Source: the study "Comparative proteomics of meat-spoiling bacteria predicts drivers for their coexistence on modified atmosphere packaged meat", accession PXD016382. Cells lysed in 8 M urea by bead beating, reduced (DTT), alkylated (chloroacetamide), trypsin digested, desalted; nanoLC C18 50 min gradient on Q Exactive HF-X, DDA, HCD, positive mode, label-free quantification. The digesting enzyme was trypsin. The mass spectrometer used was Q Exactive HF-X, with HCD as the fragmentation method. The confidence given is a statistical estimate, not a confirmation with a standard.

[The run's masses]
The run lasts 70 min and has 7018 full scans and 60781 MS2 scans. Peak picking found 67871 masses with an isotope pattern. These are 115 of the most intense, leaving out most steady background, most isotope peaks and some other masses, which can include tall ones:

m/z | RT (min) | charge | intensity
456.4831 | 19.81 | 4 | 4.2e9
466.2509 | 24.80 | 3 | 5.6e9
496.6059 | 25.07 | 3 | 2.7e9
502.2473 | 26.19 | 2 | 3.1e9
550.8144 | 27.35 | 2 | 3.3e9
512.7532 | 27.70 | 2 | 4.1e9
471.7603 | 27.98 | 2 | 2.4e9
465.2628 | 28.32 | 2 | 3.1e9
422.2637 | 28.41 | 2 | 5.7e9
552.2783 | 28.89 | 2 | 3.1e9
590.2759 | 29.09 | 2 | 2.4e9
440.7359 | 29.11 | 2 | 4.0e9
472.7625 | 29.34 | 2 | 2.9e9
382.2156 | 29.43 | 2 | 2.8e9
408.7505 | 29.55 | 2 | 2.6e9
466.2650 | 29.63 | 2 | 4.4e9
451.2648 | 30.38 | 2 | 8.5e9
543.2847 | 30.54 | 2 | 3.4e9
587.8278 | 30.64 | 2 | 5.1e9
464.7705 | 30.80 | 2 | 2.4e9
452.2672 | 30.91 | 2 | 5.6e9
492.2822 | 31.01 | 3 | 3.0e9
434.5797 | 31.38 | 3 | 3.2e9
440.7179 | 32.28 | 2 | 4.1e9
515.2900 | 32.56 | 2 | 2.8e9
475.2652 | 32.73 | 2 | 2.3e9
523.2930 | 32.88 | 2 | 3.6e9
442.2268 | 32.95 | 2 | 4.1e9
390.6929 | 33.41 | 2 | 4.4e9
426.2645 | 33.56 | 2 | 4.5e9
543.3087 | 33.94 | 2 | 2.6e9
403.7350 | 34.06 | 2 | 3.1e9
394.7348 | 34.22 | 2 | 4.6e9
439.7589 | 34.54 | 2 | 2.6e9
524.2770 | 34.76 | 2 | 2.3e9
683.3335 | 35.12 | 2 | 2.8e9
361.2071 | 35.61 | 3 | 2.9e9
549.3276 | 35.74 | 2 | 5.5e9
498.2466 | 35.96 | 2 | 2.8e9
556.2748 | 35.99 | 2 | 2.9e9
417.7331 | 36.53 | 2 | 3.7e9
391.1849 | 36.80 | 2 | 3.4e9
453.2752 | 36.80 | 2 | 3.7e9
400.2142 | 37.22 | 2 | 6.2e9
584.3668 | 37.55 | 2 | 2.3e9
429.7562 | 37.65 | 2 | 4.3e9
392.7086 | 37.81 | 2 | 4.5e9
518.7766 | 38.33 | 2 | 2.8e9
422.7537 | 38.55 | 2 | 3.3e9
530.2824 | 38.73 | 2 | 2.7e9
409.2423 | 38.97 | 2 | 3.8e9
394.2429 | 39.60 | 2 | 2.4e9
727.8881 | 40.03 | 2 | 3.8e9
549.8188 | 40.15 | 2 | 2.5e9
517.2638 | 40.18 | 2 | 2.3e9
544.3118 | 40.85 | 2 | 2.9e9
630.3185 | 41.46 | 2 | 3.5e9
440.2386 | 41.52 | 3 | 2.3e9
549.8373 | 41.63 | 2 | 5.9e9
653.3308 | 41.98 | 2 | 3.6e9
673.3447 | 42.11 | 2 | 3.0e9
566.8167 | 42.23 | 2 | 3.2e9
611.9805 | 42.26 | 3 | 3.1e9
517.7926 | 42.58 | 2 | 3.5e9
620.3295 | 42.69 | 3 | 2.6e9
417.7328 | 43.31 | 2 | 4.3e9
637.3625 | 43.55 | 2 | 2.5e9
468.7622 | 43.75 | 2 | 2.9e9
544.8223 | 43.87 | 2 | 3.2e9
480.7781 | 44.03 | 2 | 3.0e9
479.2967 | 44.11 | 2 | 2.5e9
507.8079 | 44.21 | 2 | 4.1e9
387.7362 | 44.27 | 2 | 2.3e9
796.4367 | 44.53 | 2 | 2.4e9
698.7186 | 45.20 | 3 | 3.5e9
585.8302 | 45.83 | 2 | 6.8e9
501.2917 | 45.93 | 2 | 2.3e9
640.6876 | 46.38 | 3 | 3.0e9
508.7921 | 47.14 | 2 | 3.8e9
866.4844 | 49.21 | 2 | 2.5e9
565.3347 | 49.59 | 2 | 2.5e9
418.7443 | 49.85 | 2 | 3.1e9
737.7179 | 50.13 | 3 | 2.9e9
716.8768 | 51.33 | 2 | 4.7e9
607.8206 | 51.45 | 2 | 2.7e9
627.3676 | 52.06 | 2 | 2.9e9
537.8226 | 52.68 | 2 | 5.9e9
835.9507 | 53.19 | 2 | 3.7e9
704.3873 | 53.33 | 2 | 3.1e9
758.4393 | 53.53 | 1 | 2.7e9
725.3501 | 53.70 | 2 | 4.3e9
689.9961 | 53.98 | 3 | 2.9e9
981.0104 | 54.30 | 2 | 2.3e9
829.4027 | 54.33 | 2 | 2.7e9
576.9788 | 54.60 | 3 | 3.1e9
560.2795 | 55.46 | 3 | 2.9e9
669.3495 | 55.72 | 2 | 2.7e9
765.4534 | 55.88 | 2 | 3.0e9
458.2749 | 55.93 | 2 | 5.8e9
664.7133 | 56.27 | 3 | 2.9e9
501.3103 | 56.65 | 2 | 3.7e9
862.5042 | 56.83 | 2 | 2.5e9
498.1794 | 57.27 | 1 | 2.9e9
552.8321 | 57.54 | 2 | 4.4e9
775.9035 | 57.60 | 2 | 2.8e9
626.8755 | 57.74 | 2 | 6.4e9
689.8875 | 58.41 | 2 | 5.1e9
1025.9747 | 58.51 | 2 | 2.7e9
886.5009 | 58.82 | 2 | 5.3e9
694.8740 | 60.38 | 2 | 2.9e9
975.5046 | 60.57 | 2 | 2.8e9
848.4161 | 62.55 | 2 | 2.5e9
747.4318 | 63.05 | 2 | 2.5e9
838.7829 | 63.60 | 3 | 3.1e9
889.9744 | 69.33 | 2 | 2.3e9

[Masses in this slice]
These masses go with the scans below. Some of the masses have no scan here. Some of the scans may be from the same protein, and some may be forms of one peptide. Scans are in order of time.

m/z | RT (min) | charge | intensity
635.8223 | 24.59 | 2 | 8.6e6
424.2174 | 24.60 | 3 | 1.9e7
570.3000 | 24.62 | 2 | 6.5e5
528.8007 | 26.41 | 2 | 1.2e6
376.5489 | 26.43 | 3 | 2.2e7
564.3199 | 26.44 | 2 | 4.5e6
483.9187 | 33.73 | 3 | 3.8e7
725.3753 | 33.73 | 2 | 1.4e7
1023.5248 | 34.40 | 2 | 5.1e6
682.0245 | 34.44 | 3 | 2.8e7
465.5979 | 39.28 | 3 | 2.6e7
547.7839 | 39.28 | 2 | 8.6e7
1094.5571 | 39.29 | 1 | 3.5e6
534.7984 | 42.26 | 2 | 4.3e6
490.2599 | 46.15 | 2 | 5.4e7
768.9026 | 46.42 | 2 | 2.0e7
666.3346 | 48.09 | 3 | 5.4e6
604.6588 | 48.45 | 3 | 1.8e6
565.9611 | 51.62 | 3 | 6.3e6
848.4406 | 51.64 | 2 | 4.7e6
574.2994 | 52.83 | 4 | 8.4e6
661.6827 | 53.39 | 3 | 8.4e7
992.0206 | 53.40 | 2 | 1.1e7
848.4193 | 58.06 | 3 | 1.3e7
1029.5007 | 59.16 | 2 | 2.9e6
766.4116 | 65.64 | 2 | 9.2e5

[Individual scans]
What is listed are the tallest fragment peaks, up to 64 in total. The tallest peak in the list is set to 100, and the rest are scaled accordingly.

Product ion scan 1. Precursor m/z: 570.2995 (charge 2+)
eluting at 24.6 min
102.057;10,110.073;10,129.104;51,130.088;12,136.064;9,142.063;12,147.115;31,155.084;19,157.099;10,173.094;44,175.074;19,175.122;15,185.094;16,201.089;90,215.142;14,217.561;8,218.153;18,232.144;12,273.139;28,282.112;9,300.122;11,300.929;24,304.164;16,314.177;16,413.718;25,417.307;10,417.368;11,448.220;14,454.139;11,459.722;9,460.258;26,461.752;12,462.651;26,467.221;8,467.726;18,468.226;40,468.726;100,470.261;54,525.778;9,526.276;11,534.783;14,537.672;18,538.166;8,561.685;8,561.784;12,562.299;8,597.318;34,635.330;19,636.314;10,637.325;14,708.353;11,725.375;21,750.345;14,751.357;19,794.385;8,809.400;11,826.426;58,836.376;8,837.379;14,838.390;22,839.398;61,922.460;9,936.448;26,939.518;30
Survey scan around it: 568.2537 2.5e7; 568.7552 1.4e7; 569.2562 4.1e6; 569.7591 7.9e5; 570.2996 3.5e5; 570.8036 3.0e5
Likeliest peptide: AELTQHNQAK
Est. probability: 0.99
Protein: protein acetyllysine N-acetyltransferase (KII88_02725, A0AB35FYM8)
Peak assignments: {"201.089": "b2", "826.426": "y7", "470.261": "y8^2", "129.104": "y1-H2O", "173.094": "a2", "597.318": "y5", "147.115": "y1", "939.518": "y8", "460.258": "y4", "413.718": "y7^2", "725.375": "y6", "218.153": "y2", "314.177": "b3", "534.783": "y9^2", "215.142": "internal LT", "561.784": "p-NH3^2", "461.752": "y8-NH3^2", "130.088": "y1-NH3", "708.353": "y6-NH3", "809.400": "y7-NH3", "526.276": "y9-NH3^2", "110.073": "imm H", "102.057": "imm E", "525.778": "y9-H2O^2", "922.460": "b8", "794.385": "b7"}

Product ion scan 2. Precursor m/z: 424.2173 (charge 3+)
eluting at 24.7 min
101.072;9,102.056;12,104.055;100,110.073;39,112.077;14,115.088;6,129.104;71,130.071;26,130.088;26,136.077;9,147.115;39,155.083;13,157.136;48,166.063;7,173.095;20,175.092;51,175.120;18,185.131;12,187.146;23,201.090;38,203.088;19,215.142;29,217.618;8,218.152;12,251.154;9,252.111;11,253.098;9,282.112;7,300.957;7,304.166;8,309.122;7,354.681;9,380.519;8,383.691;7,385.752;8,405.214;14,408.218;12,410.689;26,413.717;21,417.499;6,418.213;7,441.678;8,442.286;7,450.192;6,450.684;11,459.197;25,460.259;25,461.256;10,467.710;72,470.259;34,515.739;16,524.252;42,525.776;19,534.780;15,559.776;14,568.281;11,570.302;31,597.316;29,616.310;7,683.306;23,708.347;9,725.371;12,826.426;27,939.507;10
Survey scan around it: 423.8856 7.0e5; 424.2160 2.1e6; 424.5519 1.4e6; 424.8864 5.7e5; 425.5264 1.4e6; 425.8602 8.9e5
Relative to scan 1, the neutral mass is about 131.05 Da heavier. The two peak together, so the shorter may have broken off the longer in the ion source. Recurring here: that scan's y4, y5, y6, y7, y7^2, y8, y8^2 and y9^2.
Likeliest peptide: MAELTQHNQAK
Est. probability: 0.99
Protein: protein acetyllysine N-acetyltransferase (KII88_02725, A0AB35FYM8)
Peak assignments: {"104.055": "imm M", "129.104": "y1-H2O", "175.092": "a2", "110.073": "imm H", "147.115": "y1", "201.090": "internal AE", "470.259": "y8^2", "570.302": "y10^2", "597.316": "y5", "215.142": "internal LT", "826.426": "y7", "130.088": "y1-NH3", "460.259": "y4", "187.146": "internal LT-CO", "413.717": "y7^2", "173.095": "internal AE-CO", "525.776": "y9-H2O^2", "203.088": "b2", "534.780": "y9^2", "725.371": "y6", "218.152": "y2", "102.056": "imm E", "252.111": "internal HN", "939.507": "y8", "461.256": "y8-H2O^2", "354.681": "y6-NH3^2", "708.347": "y6-NH3", "101.072": "imm Q", "418.213": "p-H2O^3"}

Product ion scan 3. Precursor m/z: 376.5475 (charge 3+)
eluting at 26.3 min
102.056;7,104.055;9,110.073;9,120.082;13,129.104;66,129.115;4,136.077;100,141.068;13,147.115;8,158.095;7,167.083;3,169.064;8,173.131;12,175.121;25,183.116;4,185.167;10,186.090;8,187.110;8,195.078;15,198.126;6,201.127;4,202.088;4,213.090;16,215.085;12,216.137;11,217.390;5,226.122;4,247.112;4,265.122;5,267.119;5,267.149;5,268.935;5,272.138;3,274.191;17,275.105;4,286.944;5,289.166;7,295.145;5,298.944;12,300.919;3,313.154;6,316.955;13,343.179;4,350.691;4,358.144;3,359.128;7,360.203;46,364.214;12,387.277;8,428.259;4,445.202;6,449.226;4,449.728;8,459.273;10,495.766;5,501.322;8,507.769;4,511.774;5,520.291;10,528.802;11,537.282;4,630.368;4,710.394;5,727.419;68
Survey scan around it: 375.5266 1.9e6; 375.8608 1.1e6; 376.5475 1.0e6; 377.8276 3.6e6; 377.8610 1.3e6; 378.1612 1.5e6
Likeliest peptide: ANSKPENLVR
Est. probability: 0.99
Protein: protein acetyllysine N-acetyltransferase (KII88_02725, A0AB35FYM8)
Peak assignments: {"727.419": "y6", "175.121": "y1", "274.191": "y2", "364.214": "y6^2", "528.802": "y9^2", "520.291": "y9-NH3^2", "501.322": "y4", "169.064": "b2-NH3", "186.090": "b2", "387.277": "y3", "102.056": "imm E", "158.095": "a2", "710.394": "y6-NH3", "428.259": "y7^2", "630.368": "y5", "129.115": "imm R"}

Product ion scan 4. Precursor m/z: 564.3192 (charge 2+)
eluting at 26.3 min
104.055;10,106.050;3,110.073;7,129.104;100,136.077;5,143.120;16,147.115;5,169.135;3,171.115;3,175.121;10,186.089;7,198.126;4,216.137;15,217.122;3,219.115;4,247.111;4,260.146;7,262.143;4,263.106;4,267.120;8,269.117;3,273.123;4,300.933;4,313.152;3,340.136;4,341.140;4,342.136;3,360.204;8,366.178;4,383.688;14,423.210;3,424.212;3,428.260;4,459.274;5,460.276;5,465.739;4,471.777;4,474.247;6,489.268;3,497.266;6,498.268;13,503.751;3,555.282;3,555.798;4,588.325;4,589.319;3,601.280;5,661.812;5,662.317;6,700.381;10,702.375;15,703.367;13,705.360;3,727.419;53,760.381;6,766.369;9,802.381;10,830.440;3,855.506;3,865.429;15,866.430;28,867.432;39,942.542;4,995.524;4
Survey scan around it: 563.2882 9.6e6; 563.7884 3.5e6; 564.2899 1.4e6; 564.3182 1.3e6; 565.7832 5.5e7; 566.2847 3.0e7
Same neutral mass as scan 3, at another charge and at about the same time. The peaks in common include scan 3's b2, y1, y6 and y7^2.
Likeliest peptide: ANSKPENLVR
Est. probability: 0.99
Protein: protein acetyllysine N-acetyltransferase (KII88_02725, A0AB35FYM8)
Peak assignments: {"727.419": "y6", "498.268": "b5", "175.121": "y1", "186.089": "b2", "471.777": "y8^2", "428.260": "y7^2", "942.542": "y8", "273.123": "b3", "555.798": "p-NH3^2", "855.506": "y7"}
Probable co-eluting peptide: MKYNEVANR, 2+, precursor 562.79. Ions: b2 260.146, y3 360.204, b3 423.210, y4 459.274, y7 865.429

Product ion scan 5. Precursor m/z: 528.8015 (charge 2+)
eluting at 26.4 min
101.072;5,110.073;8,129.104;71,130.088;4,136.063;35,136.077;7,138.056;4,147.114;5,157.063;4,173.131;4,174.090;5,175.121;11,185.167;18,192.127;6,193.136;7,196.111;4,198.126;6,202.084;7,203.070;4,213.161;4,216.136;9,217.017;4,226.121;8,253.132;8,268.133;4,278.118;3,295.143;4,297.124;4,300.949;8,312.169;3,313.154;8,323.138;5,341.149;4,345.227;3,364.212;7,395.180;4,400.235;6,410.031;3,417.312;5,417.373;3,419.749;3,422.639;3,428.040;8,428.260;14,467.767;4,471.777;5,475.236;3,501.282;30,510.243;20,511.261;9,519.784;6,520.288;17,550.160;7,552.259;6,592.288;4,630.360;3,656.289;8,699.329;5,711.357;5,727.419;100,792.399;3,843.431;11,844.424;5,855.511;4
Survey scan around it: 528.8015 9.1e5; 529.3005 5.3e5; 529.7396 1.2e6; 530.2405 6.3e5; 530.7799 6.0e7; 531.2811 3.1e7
Against scan 3, the neutral mass is about 71.03 Da lighter. The two peak together, so the shorter may have broken off the longer in the ion source. The peaks in common include that scan's y1, y5, y6, y6^2 and y7^2.
Likeliest peptide: NSKPENLVR
Est. probability: 0.99
Protein: protein acetyllysine N-acetyltransferase (KII88_02725, A0AB35FYM8)
Peak assignments: {"727.419": "y6", "520.288": "p-NH3^2", "428.260": "y7^2", "175.121": "y1", "313.154": "b3-NH3", "364.212": "y6^2", "202.084": "b2", "174.090": "a2", "471.777": "y8^2", "323.138": "internal PEN-H2O", "341.149": "internal PEN", "855.511": "y7", "312.169": "b3-H2O", "630.360": "y5", "419.749": "y7-NH3^2"}

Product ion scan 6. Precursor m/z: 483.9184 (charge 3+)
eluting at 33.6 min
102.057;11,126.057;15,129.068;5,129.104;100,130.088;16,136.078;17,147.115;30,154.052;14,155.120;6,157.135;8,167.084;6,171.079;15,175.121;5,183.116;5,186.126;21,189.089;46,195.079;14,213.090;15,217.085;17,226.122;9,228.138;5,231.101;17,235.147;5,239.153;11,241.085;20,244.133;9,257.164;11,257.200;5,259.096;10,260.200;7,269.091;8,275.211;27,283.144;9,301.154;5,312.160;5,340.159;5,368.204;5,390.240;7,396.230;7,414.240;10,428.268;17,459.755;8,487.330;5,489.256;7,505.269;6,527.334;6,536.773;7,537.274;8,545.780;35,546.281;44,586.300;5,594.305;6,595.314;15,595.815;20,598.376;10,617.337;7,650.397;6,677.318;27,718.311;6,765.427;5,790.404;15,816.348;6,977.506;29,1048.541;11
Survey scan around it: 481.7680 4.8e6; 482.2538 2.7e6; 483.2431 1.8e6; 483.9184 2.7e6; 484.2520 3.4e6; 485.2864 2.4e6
Likeliest peptide: SEGKAPDDYQVIK
Est. probability: 0.99
Protein: a variant or close relative of Glycoside hydrolase family 65 protein (KII88_08555, A0AB35G164)
Peak assignments: {"129.104": "y1-H2O", "189.089": "a2", "147.115": "y1", "977.506": "y8", "136.078": "imm Y", "217.085": "b2", "130.088": "y1-NH3", "257.164": "internal GKA", "102.057": "imm E", "1048.541": "y9", "260.200": "y2", "489.256": "y8^2", "617.337": "y11^2", "650.397": "y5", "718.311": "internal PDDYQV", "487.330": "y4", "765.427": "y6"}

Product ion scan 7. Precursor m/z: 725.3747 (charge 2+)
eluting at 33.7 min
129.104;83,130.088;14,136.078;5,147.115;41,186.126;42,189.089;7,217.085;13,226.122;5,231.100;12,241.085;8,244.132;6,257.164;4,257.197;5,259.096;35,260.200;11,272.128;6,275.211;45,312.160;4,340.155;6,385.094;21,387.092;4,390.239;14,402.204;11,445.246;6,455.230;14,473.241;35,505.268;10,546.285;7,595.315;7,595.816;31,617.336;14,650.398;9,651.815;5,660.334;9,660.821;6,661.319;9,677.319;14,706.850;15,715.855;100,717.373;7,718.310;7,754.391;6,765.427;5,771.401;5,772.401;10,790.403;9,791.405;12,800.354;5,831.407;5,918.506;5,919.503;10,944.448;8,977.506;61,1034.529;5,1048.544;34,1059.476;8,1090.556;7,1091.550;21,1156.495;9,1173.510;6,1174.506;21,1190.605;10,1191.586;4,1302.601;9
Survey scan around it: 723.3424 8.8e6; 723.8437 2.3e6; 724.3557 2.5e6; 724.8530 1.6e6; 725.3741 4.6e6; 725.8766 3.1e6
The same neutral mass as scan 6, in a different charge state and at about the same time. Shared peaks include scan 6's b2, y1, y2, y5, y6, y8, y9 and y11^2.
Likeliest peptide: SEGKAPDDYQVIK
Est. probability: 0.99
Protein: a variant or close relative of Glycoside hydrolase family 65 protein (KII88_08555, A0AB35G164)
Peak assignments: {"129.104": "y1-H2O", "977.506": "y8", "147.115": "y1", "473.241": "b5", "1048.544": "y9", "130.088": "y1-NH3", "617.336": "y11^2", "455.230": "b5-H2O", "217.085": "b2", "402.204": "b4", "260.200": "y2", "650.398": "y5", "718.310": "internal PDDYQV", "189.089": "a2", "1173.510": "b11-NH3", "445.246": "a5", "136.078": "imm Y", "765.427": "y6", "800.354": "b8", "257.164": "internal GKA"}

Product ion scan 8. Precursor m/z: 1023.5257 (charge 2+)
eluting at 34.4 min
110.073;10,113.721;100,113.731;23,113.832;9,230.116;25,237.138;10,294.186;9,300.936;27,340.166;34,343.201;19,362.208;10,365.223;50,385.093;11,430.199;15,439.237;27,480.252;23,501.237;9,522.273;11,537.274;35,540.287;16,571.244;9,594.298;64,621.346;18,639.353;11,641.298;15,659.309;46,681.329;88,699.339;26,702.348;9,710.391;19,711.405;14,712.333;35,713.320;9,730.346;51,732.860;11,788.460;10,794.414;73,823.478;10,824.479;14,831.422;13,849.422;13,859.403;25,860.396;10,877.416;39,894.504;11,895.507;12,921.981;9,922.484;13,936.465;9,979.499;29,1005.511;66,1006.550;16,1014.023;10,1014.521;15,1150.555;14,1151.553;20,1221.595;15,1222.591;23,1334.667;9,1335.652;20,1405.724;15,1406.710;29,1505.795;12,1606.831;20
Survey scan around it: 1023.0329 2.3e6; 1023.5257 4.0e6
Likeliest peptide: TTHVTVALASQSSGENVQSK isolated at M+2
Est. probability: 0.50
Other contenders: TTHVTVALASQSSGEN(+0.98)VQSK isolated at M+1 - 0.20; TTHVTVALASQ(+0.98)SSGENVQSK isolated at M+1 - 0.15
Deamidation and a 13C precursor both add about 1 Da.
Protein: a variant or close relative of Glycoside hydrolase family 65 protein (KII88_08555, A0AB35G164)
Peak assignments, assuming the first: {"794.414": "y16-H2O^2", "340.166": "b3", "439.237": "b4", "1222.591": "y12+i", "1151.553": "y11+i", "343.201": "internal ALAS", "710.391": "b7", "621.346": "b6-H2O", "540.287": "b5", "1405.724": "y14", "1221.595": "y12", "1014.521": "p-NH3^2+i", "824.479": "b8+i", "1150.555": "y11", "895.507": "b9+i", "894.504": "b9", "522.273": "b5-H2O", "639.353": "b6", "1014.023": "p-NH3^2", "110.073": "imm H", "362.208": "y3", "823.478": "b8", "1334.667": "y13"}

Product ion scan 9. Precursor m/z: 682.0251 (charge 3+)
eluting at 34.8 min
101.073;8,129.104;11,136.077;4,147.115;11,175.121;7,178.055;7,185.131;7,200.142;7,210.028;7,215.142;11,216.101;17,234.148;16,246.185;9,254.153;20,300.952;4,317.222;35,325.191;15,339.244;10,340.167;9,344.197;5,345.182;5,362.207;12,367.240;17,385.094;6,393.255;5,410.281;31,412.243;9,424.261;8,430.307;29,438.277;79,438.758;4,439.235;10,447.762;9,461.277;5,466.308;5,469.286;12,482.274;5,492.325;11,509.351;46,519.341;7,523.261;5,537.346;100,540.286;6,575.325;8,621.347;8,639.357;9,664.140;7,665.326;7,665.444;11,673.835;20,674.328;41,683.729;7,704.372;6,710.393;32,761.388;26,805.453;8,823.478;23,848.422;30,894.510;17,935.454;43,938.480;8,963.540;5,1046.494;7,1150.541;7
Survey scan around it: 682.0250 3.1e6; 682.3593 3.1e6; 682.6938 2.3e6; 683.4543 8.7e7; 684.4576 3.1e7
Likeliest peptide: TTHVTVALASQSSGENVQSK
Est. probability: 0.99
Protein: a variant or close relative of Glycoside hydrolase family 65 protein (KII88_08555, A0AB35G164)
Peak assignments: {"935.454": "y9", "710.393": "b7", "848.422": "y8", "761.388": "y7", "823.478": "b8", "894.510": "b9", "234.148": "y2", "362.207": "y3", "147.115": "y1", "129.104": "y1-H2O", "439.235": "b4", "340.167": "b3", "447.762": "b9^2", "639.357": "b6", "412.243": "b8^2", "575.325": "y5", "621.347": "b6-H2O", "101.073": "imm Q", "1150.541": "y11", "1046.494": "y10-NH3", "704.372": "y6", "540.286": "b5", "345.182": "y3-NH3", "523.261": "y10-H2O^2", "482.274": "b10-H2O^2", "344.197": "y3-H2O", "963.540": "b10-H2O", "461.277": "y4", "438.758": "b9-H2O^2"}

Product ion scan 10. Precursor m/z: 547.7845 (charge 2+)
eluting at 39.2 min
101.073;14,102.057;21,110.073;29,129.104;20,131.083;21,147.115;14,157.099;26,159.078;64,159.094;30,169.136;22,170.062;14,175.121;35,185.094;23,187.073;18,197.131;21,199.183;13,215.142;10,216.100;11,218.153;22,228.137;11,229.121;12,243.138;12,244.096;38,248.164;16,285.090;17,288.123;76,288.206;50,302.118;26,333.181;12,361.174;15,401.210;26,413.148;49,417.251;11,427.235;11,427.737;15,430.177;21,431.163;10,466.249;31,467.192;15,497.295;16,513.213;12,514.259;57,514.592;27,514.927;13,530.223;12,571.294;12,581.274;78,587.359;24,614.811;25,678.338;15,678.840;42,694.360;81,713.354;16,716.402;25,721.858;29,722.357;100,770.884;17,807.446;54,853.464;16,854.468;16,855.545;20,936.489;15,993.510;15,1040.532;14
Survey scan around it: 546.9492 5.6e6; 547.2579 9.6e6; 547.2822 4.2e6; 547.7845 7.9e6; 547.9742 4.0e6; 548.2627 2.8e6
Likeliest peptide: TGELIDQYR
Est. probability: 0.99
Protein: Glycoside hydrolase family 65 protein (KII88_08555, A0AB35G164)
Peak assignments: {"694.360": "y5", "581.274": "y4", "288.123": "b3", "159.078": "b2", "807.446": "y6", "175.121": "y1", "466.249": "y3", "401.210": "b4", "131.083": "a2", "102.057": "imm E", "936.489": "y7", "993.510": "y8", "101.073": "imm Q"}

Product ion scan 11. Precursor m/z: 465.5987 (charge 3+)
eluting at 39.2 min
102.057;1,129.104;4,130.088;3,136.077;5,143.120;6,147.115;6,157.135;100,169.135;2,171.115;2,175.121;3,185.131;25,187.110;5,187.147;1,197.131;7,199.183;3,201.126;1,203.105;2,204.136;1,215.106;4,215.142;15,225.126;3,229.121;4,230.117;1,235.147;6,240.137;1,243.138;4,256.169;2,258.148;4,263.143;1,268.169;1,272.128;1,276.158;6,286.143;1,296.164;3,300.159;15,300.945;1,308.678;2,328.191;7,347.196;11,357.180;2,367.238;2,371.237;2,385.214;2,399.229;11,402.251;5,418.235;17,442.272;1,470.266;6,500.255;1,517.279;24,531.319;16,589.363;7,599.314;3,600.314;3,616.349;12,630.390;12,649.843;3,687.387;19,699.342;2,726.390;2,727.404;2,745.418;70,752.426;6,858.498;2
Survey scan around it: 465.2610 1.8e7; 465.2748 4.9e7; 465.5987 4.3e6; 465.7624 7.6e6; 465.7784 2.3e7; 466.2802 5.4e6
Likeliest peptide: IITQNVDDLHVK
Est. probability: 0.55
Protein: protein acetyllysine N-acetyltransferase (KII88_02725, A0AB35FYM8), if the peptide is right
Peak assignments: {"147.115": "y1", "129.104": "y1-H2O", "199.183": "a2", "130.088": "y1-NH3", "726.390": "y6"}

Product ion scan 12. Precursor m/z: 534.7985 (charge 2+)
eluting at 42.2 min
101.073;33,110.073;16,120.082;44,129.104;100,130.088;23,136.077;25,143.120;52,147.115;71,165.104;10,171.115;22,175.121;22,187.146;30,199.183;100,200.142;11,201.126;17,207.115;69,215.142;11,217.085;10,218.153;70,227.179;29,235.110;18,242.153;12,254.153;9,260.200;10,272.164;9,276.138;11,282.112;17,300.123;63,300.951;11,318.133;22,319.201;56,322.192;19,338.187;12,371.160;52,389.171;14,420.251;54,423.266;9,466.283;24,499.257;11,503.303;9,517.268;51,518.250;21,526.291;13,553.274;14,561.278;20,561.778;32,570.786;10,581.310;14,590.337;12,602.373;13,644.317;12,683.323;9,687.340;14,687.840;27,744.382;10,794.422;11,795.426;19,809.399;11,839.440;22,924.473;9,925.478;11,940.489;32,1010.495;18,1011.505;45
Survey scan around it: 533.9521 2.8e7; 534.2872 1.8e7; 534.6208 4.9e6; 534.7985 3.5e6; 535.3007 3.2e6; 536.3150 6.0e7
Likeliest peptide: KTDVMAYLK
Est. probability: 0.90
Protein: protein acetyllysine N-acetyltransferase (KII88_02725, A0AB35FYM8)
Peak assignments: {"129.104": "y1-H2O", "147.115": "y1", "940.489": "y8", "136.077": "imm Y", "130.088": "y1-NH3", "839.440": "y7", "526.291": "p-NH3^2", "809.399": "b7", "260.200": "y2", "423.266": "y3"}

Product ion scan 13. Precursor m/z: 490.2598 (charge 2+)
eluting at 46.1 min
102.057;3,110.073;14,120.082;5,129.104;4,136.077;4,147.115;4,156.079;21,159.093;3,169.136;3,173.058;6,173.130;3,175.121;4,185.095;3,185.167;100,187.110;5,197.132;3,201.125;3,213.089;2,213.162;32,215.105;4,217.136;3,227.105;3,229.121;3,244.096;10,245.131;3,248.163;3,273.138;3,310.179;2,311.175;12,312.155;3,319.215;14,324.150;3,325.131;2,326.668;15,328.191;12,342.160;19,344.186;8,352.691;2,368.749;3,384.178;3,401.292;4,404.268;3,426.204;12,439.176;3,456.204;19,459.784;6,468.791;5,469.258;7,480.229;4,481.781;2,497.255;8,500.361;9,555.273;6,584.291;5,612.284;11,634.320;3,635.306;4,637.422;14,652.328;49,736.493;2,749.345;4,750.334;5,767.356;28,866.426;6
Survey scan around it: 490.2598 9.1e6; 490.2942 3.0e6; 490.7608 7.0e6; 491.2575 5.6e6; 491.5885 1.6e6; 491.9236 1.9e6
Likeliest peptide: IVDPVNWH
Est. probability: 0.99
Protein: Glycoside hydrolase family 65 protein (KII88_08555, A0AB35G164)
Peak assignments: {"185.167": "a2", "652.328": "y5", "213.162": "b2", "767.356": "y6", "156.079": "y1", "342.160": "y2", "456.204": "y3", "326.668": "y5^2", "110.073": "imm H", "311.175": "internal PVN", "328.191": "b3", "426.204": "internal DPVN", "497.255": "internal PVNW", "866.426": "y7", "555.273": "y4", "187.110": "internal VD-CO", "750.334": "y6-NH3", "215.105": "internal VD", "749.345": "y6-H2O", "635.306": "y5-NH3", "169.136": "internal PV-CO", "159.093": "imm W", "185.095": "internal DP-CO", "439.176": "y3-NH3", "324.150": "y2-H2O", "384.178": "y6^2", "197.132": "internal PV", "213.089": "internal DP", "310.179": "b3-H2O"}

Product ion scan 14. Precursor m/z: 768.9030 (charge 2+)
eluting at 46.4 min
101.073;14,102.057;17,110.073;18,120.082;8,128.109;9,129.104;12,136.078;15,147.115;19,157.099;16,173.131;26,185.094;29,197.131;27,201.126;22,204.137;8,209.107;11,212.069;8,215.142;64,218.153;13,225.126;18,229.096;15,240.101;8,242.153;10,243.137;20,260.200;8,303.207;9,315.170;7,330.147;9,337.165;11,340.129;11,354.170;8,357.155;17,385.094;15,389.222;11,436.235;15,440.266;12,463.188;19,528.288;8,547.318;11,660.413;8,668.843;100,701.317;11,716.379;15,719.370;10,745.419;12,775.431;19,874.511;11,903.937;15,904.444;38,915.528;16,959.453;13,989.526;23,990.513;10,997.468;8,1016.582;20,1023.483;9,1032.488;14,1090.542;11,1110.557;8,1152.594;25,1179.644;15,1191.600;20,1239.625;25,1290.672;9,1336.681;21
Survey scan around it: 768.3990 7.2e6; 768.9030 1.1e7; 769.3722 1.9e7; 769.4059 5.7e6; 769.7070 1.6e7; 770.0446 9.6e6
Likeliest peptide: VTPSYDVDLTVEAK
Est. probability: 0.99
Protein: Glycoside hydrolase family 65 protein (KII88_08555, A0AB35G164)
Peak assignments: {"668.843": "y12^2", "173.131": "a2", "1152.594": "y10", "1239.625": "y11", "989.526": "y9", "201.126": "b2", "1336.681": "y12", "775.431": "y7", "147.115": "y1", "463.188": "internal PSYD", "102.057": "imm E", "136.078": "imm Y", "218.153": "y2", "129.104": "y1-H2O", "547.318": "y5", "719.370": "y13^2"}
Probable co-eluting peptide: NNQYTGIDQEILK, 2+, precursor 768.40. Ions: b2 229.096, y2 260.200, b3 357.155, y6 745.419, y8 915.528, y9 1016.582, y10 1179.644

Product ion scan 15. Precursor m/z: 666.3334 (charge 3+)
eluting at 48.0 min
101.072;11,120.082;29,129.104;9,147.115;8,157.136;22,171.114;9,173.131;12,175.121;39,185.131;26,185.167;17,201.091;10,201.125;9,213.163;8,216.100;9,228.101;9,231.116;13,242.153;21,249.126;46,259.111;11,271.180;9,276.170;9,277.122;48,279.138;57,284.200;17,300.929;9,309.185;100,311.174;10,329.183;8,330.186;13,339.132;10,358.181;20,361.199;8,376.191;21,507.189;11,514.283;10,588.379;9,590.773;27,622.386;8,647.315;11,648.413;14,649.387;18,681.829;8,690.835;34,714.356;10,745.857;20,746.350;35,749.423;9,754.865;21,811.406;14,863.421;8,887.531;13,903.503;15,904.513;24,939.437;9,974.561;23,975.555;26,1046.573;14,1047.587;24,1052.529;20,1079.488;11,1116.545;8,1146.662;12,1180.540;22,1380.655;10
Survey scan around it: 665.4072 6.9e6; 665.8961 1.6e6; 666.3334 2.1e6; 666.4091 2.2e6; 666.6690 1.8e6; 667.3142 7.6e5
Likeliest peptide: EFVIQSITDTTM(+15.99)TTHTR
Est. probability: 0.99
Protein: Glycoside hydrolase family 65 protein (KII88_08555, A0AB35G164)
Peak assignments: {"277.122": "b2", "249.126": "a2", "175.121": "y1", "746.350": "y13-NH3^2", "690.835": "y12^2", "120.082": "imm F", "590.773": "y10^2", "1180.540": "y10", "376.191": "b3", "242.153": "internal IQ", "754.865": "y13^2", "358.181": "b3-H2O", "745.857": "y13-H2O^2", "185.167": "internal VI-CO", "811.406": "y14^2", "173.131": "internal SI-CO", "1079.488": "y9", "647.315": "y11^2", "101.072": "imm Q", "259.111": "b2-H2O", "1380.655": "y12", "311.174": "internal IQS-H2O", "514.283": "y4", "216.100": "internal QS", "276.170": "y2", "201.125": "internal SI", "329.183": "internal IQS", "213.163": "internal VI", "1116.545": "y10-CH4SO", "863.421": "y7", "681.829": "y12-H2O^2"}

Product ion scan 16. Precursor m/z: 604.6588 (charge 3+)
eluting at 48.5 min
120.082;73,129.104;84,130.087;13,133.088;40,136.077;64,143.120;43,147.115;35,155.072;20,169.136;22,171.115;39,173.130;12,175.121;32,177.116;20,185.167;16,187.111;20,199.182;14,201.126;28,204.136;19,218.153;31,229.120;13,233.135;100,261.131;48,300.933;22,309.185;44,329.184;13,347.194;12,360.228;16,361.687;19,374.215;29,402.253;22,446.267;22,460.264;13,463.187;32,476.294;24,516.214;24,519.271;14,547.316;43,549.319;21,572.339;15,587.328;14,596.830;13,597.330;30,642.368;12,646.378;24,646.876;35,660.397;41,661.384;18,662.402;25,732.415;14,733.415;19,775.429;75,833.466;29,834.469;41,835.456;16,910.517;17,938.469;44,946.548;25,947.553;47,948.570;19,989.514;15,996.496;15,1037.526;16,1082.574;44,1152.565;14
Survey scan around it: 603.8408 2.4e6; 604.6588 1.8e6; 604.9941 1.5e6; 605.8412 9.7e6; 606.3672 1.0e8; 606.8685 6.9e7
Against scan 14, the neutral mass is about 275.16 Da heavier. The peaks in common include that scan's y1, y2, y5, y7 and y9. Moved by the same mass: that scan's b2 to 476.294 (b4 here).
Likeliest peptide: FKVTPSYDVDLTVEAK
Est. probability: 0.99
Protein: Glycoside hydrolase family 65 protein (KII88_08555, A0AB35G164)
Peak assignments: {"129.104": "y1-H2O", "775.429": "y7", "120.082": "imm F", "136.077": "imm Y", "938.469": "b8", "547.316": "y5", "660.397": "y6", "147.115": "y1", "463.187": "internal PSYD", "218.153": "y2", "201.126": "y2-NH3", "476.294": "b4", "446.267": "y4", "1037.526": "b9", "989.514": "y9", "1152.565": "b10", "519.271": "b9^2", "329.184": "y3-H2O", "130.087": "y1-NH3", "347.194": "y3", "642.368": "b6-H2O"}

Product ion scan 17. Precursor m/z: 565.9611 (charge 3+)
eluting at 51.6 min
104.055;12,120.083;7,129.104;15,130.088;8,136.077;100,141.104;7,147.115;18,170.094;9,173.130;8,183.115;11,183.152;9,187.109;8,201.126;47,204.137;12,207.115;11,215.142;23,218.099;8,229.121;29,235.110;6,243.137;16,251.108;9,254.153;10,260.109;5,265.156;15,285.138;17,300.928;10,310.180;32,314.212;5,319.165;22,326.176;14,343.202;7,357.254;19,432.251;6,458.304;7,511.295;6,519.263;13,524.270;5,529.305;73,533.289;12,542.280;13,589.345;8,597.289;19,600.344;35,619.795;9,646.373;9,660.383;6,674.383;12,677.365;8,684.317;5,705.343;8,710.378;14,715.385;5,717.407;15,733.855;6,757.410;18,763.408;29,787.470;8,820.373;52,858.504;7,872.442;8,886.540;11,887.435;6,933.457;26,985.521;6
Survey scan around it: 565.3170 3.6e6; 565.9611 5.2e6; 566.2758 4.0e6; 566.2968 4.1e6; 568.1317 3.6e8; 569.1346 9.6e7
Likeliest peptide: FHGSLYDIYAPIDGK
Est. probability: 0.99
Protein: protein acetyllysine N-acetyltransferase (KII88_02725, A0AB35FYM8)
Peak assignments: {"136.077": "imm Y", "529.305": "y5", "820.373": "b7", "201.126": "internal SL", "600.344": "y6", "763.408": "y7", "229.121": "internal DI", "933.457": "b8", "319.165": "y3", "147.115": "y1", "285.138": "b2", "265.156": "y5^2", "129.104": "y1-H2O", "326.176": "internal PID", "542.280": "b5", "204.137": "y2", "183.115": "internal SL-H2O", "207.115": "internal YA-CO", "130.088": "y1-NH3", "173.130": "internal SL-CO", "705.343": "b6", "187.109": "y2-NH3", "120.083": "imm F", "511.295": "y5-H2O", "235.110": "internal YA", "432.251": "y4", "524.270": "b5-H2O"}
Probable co-eluting peptide: GTLAIGEELVK, 2+, precursor 565.33. Ions: b4 343.202, y6 674.383, y7 787.470, y8 858.504

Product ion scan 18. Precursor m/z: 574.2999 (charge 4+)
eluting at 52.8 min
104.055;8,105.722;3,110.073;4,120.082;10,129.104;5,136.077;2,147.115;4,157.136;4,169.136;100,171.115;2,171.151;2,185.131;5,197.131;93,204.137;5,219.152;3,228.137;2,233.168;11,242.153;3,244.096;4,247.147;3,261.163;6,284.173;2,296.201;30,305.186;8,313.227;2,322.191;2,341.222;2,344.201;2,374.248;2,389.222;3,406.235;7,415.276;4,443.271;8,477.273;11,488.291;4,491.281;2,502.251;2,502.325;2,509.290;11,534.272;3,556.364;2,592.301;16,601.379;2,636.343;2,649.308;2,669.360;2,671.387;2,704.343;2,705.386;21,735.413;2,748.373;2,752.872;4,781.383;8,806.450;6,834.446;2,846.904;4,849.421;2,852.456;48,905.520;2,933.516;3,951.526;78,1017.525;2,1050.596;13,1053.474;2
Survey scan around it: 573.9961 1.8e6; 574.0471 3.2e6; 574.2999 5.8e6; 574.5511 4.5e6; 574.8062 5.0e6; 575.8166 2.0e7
Likeliest peptide: FIIAGVMGPNEFHEEIPGAHK isolated at M+1
Est. probability: 0.90
Protein: a variant or close relative of Glycoside hydrolase family 65 protein (KII88_08555, A0AB35G164)
Peak assignments: {"233.168": "a2", "509.290": "y5", "120.082": "imm F", "104.055": "imm M", "781.383": "y14^2", "261.163": "b2", "129.104": "y1-H2O", "752.872": "y13^2", "110.073": "imm H", "147.115": "y1", "846.904": "y15^2", "601.379": "b6", "284.173": "y2", "502.251": "y13^3", "1017.525": "y9", "704.343": "y12^2", "374.248": "b3"}

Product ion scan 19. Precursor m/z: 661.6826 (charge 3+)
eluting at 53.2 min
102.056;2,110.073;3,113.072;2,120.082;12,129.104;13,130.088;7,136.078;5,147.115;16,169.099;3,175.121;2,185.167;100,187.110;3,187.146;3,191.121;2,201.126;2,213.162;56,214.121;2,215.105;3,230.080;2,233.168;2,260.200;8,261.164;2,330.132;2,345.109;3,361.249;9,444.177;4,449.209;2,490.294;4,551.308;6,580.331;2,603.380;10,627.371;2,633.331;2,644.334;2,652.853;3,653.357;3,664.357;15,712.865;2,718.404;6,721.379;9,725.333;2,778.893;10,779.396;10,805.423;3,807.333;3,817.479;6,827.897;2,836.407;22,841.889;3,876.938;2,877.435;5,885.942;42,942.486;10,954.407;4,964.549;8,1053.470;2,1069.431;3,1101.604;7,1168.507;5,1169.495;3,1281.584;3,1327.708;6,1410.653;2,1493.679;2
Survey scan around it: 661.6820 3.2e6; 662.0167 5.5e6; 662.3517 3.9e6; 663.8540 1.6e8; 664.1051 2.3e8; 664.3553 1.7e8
Likeliest peptide: VLVDDNPEHFVDIETIK
Est. probability: 0.99
Protein: Glycoside hydrolase family 65 protein (KII88_08555, A0AB35G164)
Peak assignments: {"185.167": "a2", "213.162": "b2", "885.942": "y15^2", "836.407": "y14^2", "147.115": "y1", "664.357": "y11^2", "129.104": "y1-H2O", "120.082": "imm F", "779.396": "y13^2+i", "942.486": "y16^2", "778.893": "y13^2", "603.380": "y5", "721.379": "y12^2", "361.249": "y3", "964.549": "y8", "260.200": "y2", "1101.604": "y9", "130.088": "y1-NH3", "718.404": "y6", "1327.708": "y11", "817.479": "y7", "551.308": "y9^2", "877.435": "y15-NH3^2", "444.177": "internal VDDN", "490.294": "y4", "110.073": "imm H", "215.105": "internal VD", "187.110": "internal VD-CO", "345.109": "internal DDN", "876.938": "y15-H2O^2", "827.897": "y14-NH3^2", "330.132": "internal VDD", "725.333": "internal PEHFVD", "712.865": "y12-NH3^2", "102.056": "imm E", "230.080": "internal DN"}

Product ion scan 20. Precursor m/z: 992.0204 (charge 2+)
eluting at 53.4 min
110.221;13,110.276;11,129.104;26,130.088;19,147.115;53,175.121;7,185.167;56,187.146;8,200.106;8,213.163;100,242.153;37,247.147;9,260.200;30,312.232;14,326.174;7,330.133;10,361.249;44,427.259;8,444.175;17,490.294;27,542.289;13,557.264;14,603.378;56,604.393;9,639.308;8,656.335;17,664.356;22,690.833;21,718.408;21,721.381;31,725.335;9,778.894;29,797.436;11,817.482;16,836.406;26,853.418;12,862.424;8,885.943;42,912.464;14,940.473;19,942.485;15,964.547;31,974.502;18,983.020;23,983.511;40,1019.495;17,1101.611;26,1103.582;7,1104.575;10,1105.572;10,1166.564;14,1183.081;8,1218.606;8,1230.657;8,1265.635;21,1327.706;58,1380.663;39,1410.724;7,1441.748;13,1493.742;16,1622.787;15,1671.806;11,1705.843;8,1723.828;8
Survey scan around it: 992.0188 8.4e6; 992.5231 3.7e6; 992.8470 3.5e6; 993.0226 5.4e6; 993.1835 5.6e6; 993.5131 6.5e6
Same neutral mass as scan 19, at another charge and at about the same time. The peaks in common include scan 19's y9, y11, y11^2, y12^2, y13^2, y14^2, y15^2 and y16^2.
Likeliest peptide: VLVDDNPEHFVDIETIK
Est. probability: 0.99
Protein: Glycoside hydrolase family 65 protein (KII88_08555, A0AB35G164)
Peak assignments: {"213.163": "b2", "1327.706": "y11", "185.167": "a2", "603.378": "y5", "147.115": "y1", "361.249": "y3", "885.943": "y15^2", "983.511": "p-NH3^2", "1380.663": "b12", "964.547": "y8", "721.381": "y12^2", "260.200": "y2", "778.894": "y13^2", "490.294": "y4", "129.104": "y1-H2O", "1101.611": "y9", "836.406": "y14^2", "983.020": "p-H2O^2", "664.356": "y11^2", "1265.635": "b11", "690.833": "b12^2", "718.408": "y6", "130.088": "y1-NH3", "1019.495": "b9", "656.335": "b6", "444.175": "internal VDDN", "817.482": "y7", "1493.742": "b13", "1622.787": "b14", "942.485": "y16^2", "312.232": "b3", "1166.564": "b10", "542.289": "b5", "1441.748": "y12", "853.418": "b15-H2O^2", "1671.806": "y14", "330.133": "internal VDD", "247.147": "internal FV", "725.335": "internal PEHFVD", "639.308": "b6-NH3", "1705.843": "b15-H2O", "1723.828": "b15", "862.424": "b15^2", "427.259": "b4", "1230.657": "y10"}

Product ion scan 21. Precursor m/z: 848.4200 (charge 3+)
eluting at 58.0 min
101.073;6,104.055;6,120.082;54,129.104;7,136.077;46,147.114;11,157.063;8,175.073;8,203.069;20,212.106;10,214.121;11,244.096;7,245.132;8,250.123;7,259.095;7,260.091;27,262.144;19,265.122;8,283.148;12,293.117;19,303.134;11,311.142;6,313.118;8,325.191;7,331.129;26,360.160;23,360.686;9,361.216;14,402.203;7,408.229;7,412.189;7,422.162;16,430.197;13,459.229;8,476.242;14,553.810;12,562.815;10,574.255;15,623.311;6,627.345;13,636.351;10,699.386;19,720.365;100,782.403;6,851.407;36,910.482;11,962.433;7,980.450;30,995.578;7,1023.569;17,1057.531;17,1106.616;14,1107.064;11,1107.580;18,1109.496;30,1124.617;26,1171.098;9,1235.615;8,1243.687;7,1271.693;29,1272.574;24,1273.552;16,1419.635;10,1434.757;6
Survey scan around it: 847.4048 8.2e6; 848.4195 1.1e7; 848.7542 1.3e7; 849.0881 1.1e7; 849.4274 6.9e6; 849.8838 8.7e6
Likeliest peptide: SDGAVLRPNITFYEEMPFDVDK
Est. probability: 0.99
Protein: protein acetyllysine N-acetyltransferase (KII88_02725, A0AB35FYM8)
Peak assignments: {"720.365": "y6", "120.082": "imm F", "136.077": "imm Y", "851.407": "y7", "1109.496": "y9", "980.450": "y8", "1271.693": "b12", "260.091": "b3", "331.129": "b4", "1124.617": "b11", "360.160": "internal PFD", "203.069": "b2", "699.386": "b7", "262.144": "y2", "293.117": "internal YE", "1057.531": "y17^2", "1023.569": "b10", "422.162": "internal YEE", "574.255": "internal PFDVD", "1106.616": "b11-H2O", "361.216": "y3", "476.242": "y4", "430.197": "b5", "627.345": "b12-H2O^2", "553.810": "b11-H2O^2", "283.148": "internal FY-CO", "147.114": "y1", "910.482": "b9", "1107.064": "y18^2", "303.134": "a4", "212.106": "internal PN", "562.815": "b11^2", "636.351": "b12^2", "1419.635": "y11", "360.686": "y6^2", "1171.098": "y20^2", "459.229": "internal PFDV", "245.132": "internal PF", "265.122": "internal YE-CO", "313.118": "b4-H2O", "175.073": "a2", "412.189": "b5-H2O", "259.095": "internal EE", "962.433": "y8-H2O", "325.191": "internal PNI", "995.578": "a10", "1243.687": "a12", "244.096": "internal DGA", "129.104": "y1-H2O", "402.203": "a5", "1434.757": "b13", "104.055": "imm M", "623.311": "y5", "311.142": "internal FY", "782.403": "b14^2"}

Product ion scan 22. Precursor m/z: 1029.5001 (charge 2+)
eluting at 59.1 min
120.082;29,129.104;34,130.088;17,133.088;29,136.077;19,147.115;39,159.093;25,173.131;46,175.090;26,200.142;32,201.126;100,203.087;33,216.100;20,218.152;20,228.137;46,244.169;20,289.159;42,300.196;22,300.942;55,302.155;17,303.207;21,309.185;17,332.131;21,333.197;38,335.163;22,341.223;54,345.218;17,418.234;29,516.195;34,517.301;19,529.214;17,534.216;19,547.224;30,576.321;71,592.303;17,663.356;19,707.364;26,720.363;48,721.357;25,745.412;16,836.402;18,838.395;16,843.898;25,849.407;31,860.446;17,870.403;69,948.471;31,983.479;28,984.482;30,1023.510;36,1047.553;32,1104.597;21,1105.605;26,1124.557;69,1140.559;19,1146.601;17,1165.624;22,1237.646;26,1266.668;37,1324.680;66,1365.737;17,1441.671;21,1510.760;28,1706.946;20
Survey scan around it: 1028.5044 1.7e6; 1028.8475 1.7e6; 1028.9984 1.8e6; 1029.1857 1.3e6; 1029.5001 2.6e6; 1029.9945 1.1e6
Likeliest peptide: MAENTWSLTYDDIVDGVK isolated at M+1
Est. probability: 0.99
Protein: Glycoside hydrolase family 65 protein (KII88_08555, A0AB35G164)
Peak assignments: {"1124.557": "y10", "1324.680": "y12", "147.115": "y1", "1023.510": "y9", "129.104": "y1-H2O", "203.087": "b2", "547.224": "b5", "418.234": "y4", "1510.760": "y13", "1237.646": "y11", "175.090": "a2", "159.093": "imm W", "303.207": "y3", "332.131": "b3", "517.301": "y5", "136.077": "imm Y", "529.214": "b5-H2O", "130.088": "y1-NH3", "860.446": "y8", "745.412": "y7"}

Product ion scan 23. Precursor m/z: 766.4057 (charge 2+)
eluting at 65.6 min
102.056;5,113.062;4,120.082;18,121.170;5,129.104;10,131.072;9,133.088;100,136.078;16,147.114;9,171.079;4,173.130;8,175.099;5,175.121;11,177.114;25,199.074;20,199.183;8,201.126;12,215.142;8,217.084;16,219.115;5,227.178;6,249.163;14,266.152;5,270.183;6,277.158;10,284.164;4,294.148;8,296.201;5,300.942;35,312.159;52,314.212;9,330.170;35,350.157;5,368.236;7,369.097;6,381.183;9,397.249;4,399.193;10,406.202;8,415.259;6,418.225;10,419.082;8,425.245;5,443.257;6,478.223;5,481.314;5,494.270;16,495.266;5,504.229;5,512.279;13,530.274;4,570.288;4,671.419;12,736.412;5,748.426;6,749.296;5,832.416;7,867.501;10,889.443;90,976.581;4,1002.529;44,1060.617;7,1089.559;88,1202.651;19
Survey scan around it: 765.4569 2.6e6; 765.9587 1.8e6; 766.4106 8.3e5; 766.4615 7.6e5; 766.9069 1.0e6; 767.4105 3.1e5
Likeliest peptide: ESLLSLGN(-17.03)GFLGWR
Est. probability: 0.70
Protein: Glycoside hydrolase family 65 protein (KII88_08555, A0AB35G164), if the peptide is right
Peak assignments: {"889.443": "y8", "1089.559": "y10", "312.159": "b3-H2O", "1002.529": "y9", "330.170": "b3", "199.074": "b2-H2O", "1202.651": "y11", "120.082": "imm F", "217.084": "b2", "512.279": "b5-H2O", "201.126": "internal SL", "175.121": "y1", "418.225": "y3", "314.212": "internal SLL", "199.183": "internal LL-CO", "173.130": "internal SL-CO", "832.416": "y7", "415.259": "a4", "443.257": "b4", "227.178": "internal LL", "425.245": "b4-H2O", "296.201": "internal SLL-H2O", "102.056": "a1"}

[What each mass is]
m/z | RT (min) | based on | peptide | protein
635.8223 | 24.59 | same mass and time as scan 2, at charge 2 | MAELTQHNQAK | protein acetyllysine N-acetyltransferase (A0AB35FYM8)
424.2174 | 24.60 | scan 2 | MAELTQHNQAK | protein acetyllysine N-acetyltransferase (A0AB35FYM8)
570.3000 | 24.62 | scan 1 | AELTQHNQAK | protein acetyllysine N-acetyltransferase (A0AB35FYM8)
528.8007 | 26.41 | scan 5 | NSKPENLVR | protein acetyllysine N-acetyltransferase (A0AB35FYM8)
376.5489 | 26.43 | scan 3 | ANSKPENLVR | protein acetyllysine N-acetyltransferase (A0AB35FYM8)
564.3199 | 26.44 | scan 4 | ANSKPENLVR | protein acetyllysine N-acetyltransferase (A0AB35FYM8)
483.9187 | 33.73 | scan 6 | SEGKAPDDYQVIK | a variant or close relative of Glycoside hydrolase family 65 protein (A0AB35G164)
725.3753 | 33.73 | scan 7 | SEGKAPDDYQVIK | a variant or close relative of Glycoside hydrolase family 65 protein (A0AB35G164)
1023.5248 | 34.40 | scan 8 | TTHVTVALASQSSGENVQSK isolated at M+2 (uncertain) | a variant or close relative of Glycoside hydrolase family 65 protein (A0AB35G164)
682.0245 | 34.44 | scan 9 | TTHVTVALASQSSGENVQSK | a variant or close relative of Glycoside hydrolase family 65 protein (A0AB35G164)
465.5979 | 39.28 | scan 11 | IITQNVDDLHVK (uncertain) | protein acetyllysine N-acetyltransferase (A0AB35FYM8), if the peptide is right
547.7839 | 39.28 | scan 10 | TGELIDQYR | Glycoside hydrolase family 65 protein (A0AB35G164)
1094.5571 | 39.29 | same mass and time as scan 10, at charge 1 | TGELIDQYR | Glycoside hydrolase family 65 protein (A0AB35G164)
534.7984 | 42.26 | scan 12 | KTDVMAYLK | protein acetyllysine N-acetyltransferase (A0AB35FYM8)
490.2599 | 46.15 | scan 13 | IVDPVNWH | Glycoside hydrolase family 65 protein (A0AB35G164)
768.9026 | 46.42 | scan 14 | VTPSYDVDLTVEAK | Glycoside hydrolase family 65 protein (A0AB35G164)
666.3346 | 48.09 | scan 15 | EFVIQSITDTTM(+15.99)TTHTR | Glycoside hydrolase family 65 protein (A0AB35G164)
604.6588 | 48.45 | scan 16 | FKVTPSYDVDLTVEAK | Glycoside hydrolase family 65 protein (A0AB35G164)
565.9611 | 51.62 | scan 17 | FHGSLYDIYAPIDGK | protein acetyllysine N-acetyltransferase (A0AB35FYM8)
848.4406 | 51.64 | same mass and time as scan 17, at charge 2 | FHGSLYDIYAPIDGK | protein acetyllysine N-acetyltransferase (A0AB35FYM8)
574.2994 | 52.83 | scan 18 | FIIAGVMGPNEFHEEIPGAHK isolated at M+1 | a variant or close relative of Glycoside hydrolase family 65 protein (A0AB35G164)
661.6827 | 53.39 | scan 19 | VLVDDNPEHFVDIETIK | Glycoside hydrolase family 65 protein (A0AB35G164)
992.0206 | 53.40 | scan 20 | VLVDDNPEHFVDIETIK | Glycoside hydrolase family 65 protein (A0AB35G164)
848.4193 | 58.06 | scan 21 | SDGAVLRPNITFYEEMPFDVDK | protein acetyllysine N-acetyltransferase (A0AB35FYM8)
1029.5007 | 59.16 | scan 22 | MAENTWSLTYDDIVDGVK isolated at M+1 | Glycoside hydrolase family 65 protein (A0AB35G164)
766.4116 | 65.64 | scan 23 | ESLLSLGN(-17.03)GFLGWR (uncertain) | Glycoside hydrolase family 65 protein (A0AB35G164), if the peptide is right

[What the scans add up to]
- Scans 1, 2, 3, 4, 5, 12, 17 and 21: 7 peptides of protein acetyllysine N-acetyltransferase (KII88_02725, A0AB35FYM8). These scans cover residues 86-96, 109-142 and 147-168 of its 234 residues. Scan 11 may belong here too.
- Scans 6, 7, 8, 9, 10, 13, 14, 15, 16, 18, 19, 20 and 22: 10 peptides of Glycoside hydrolase family 65 protein (KII88_08555, A0AB35G164) or of its close relatives. Scan 23 may belong here too.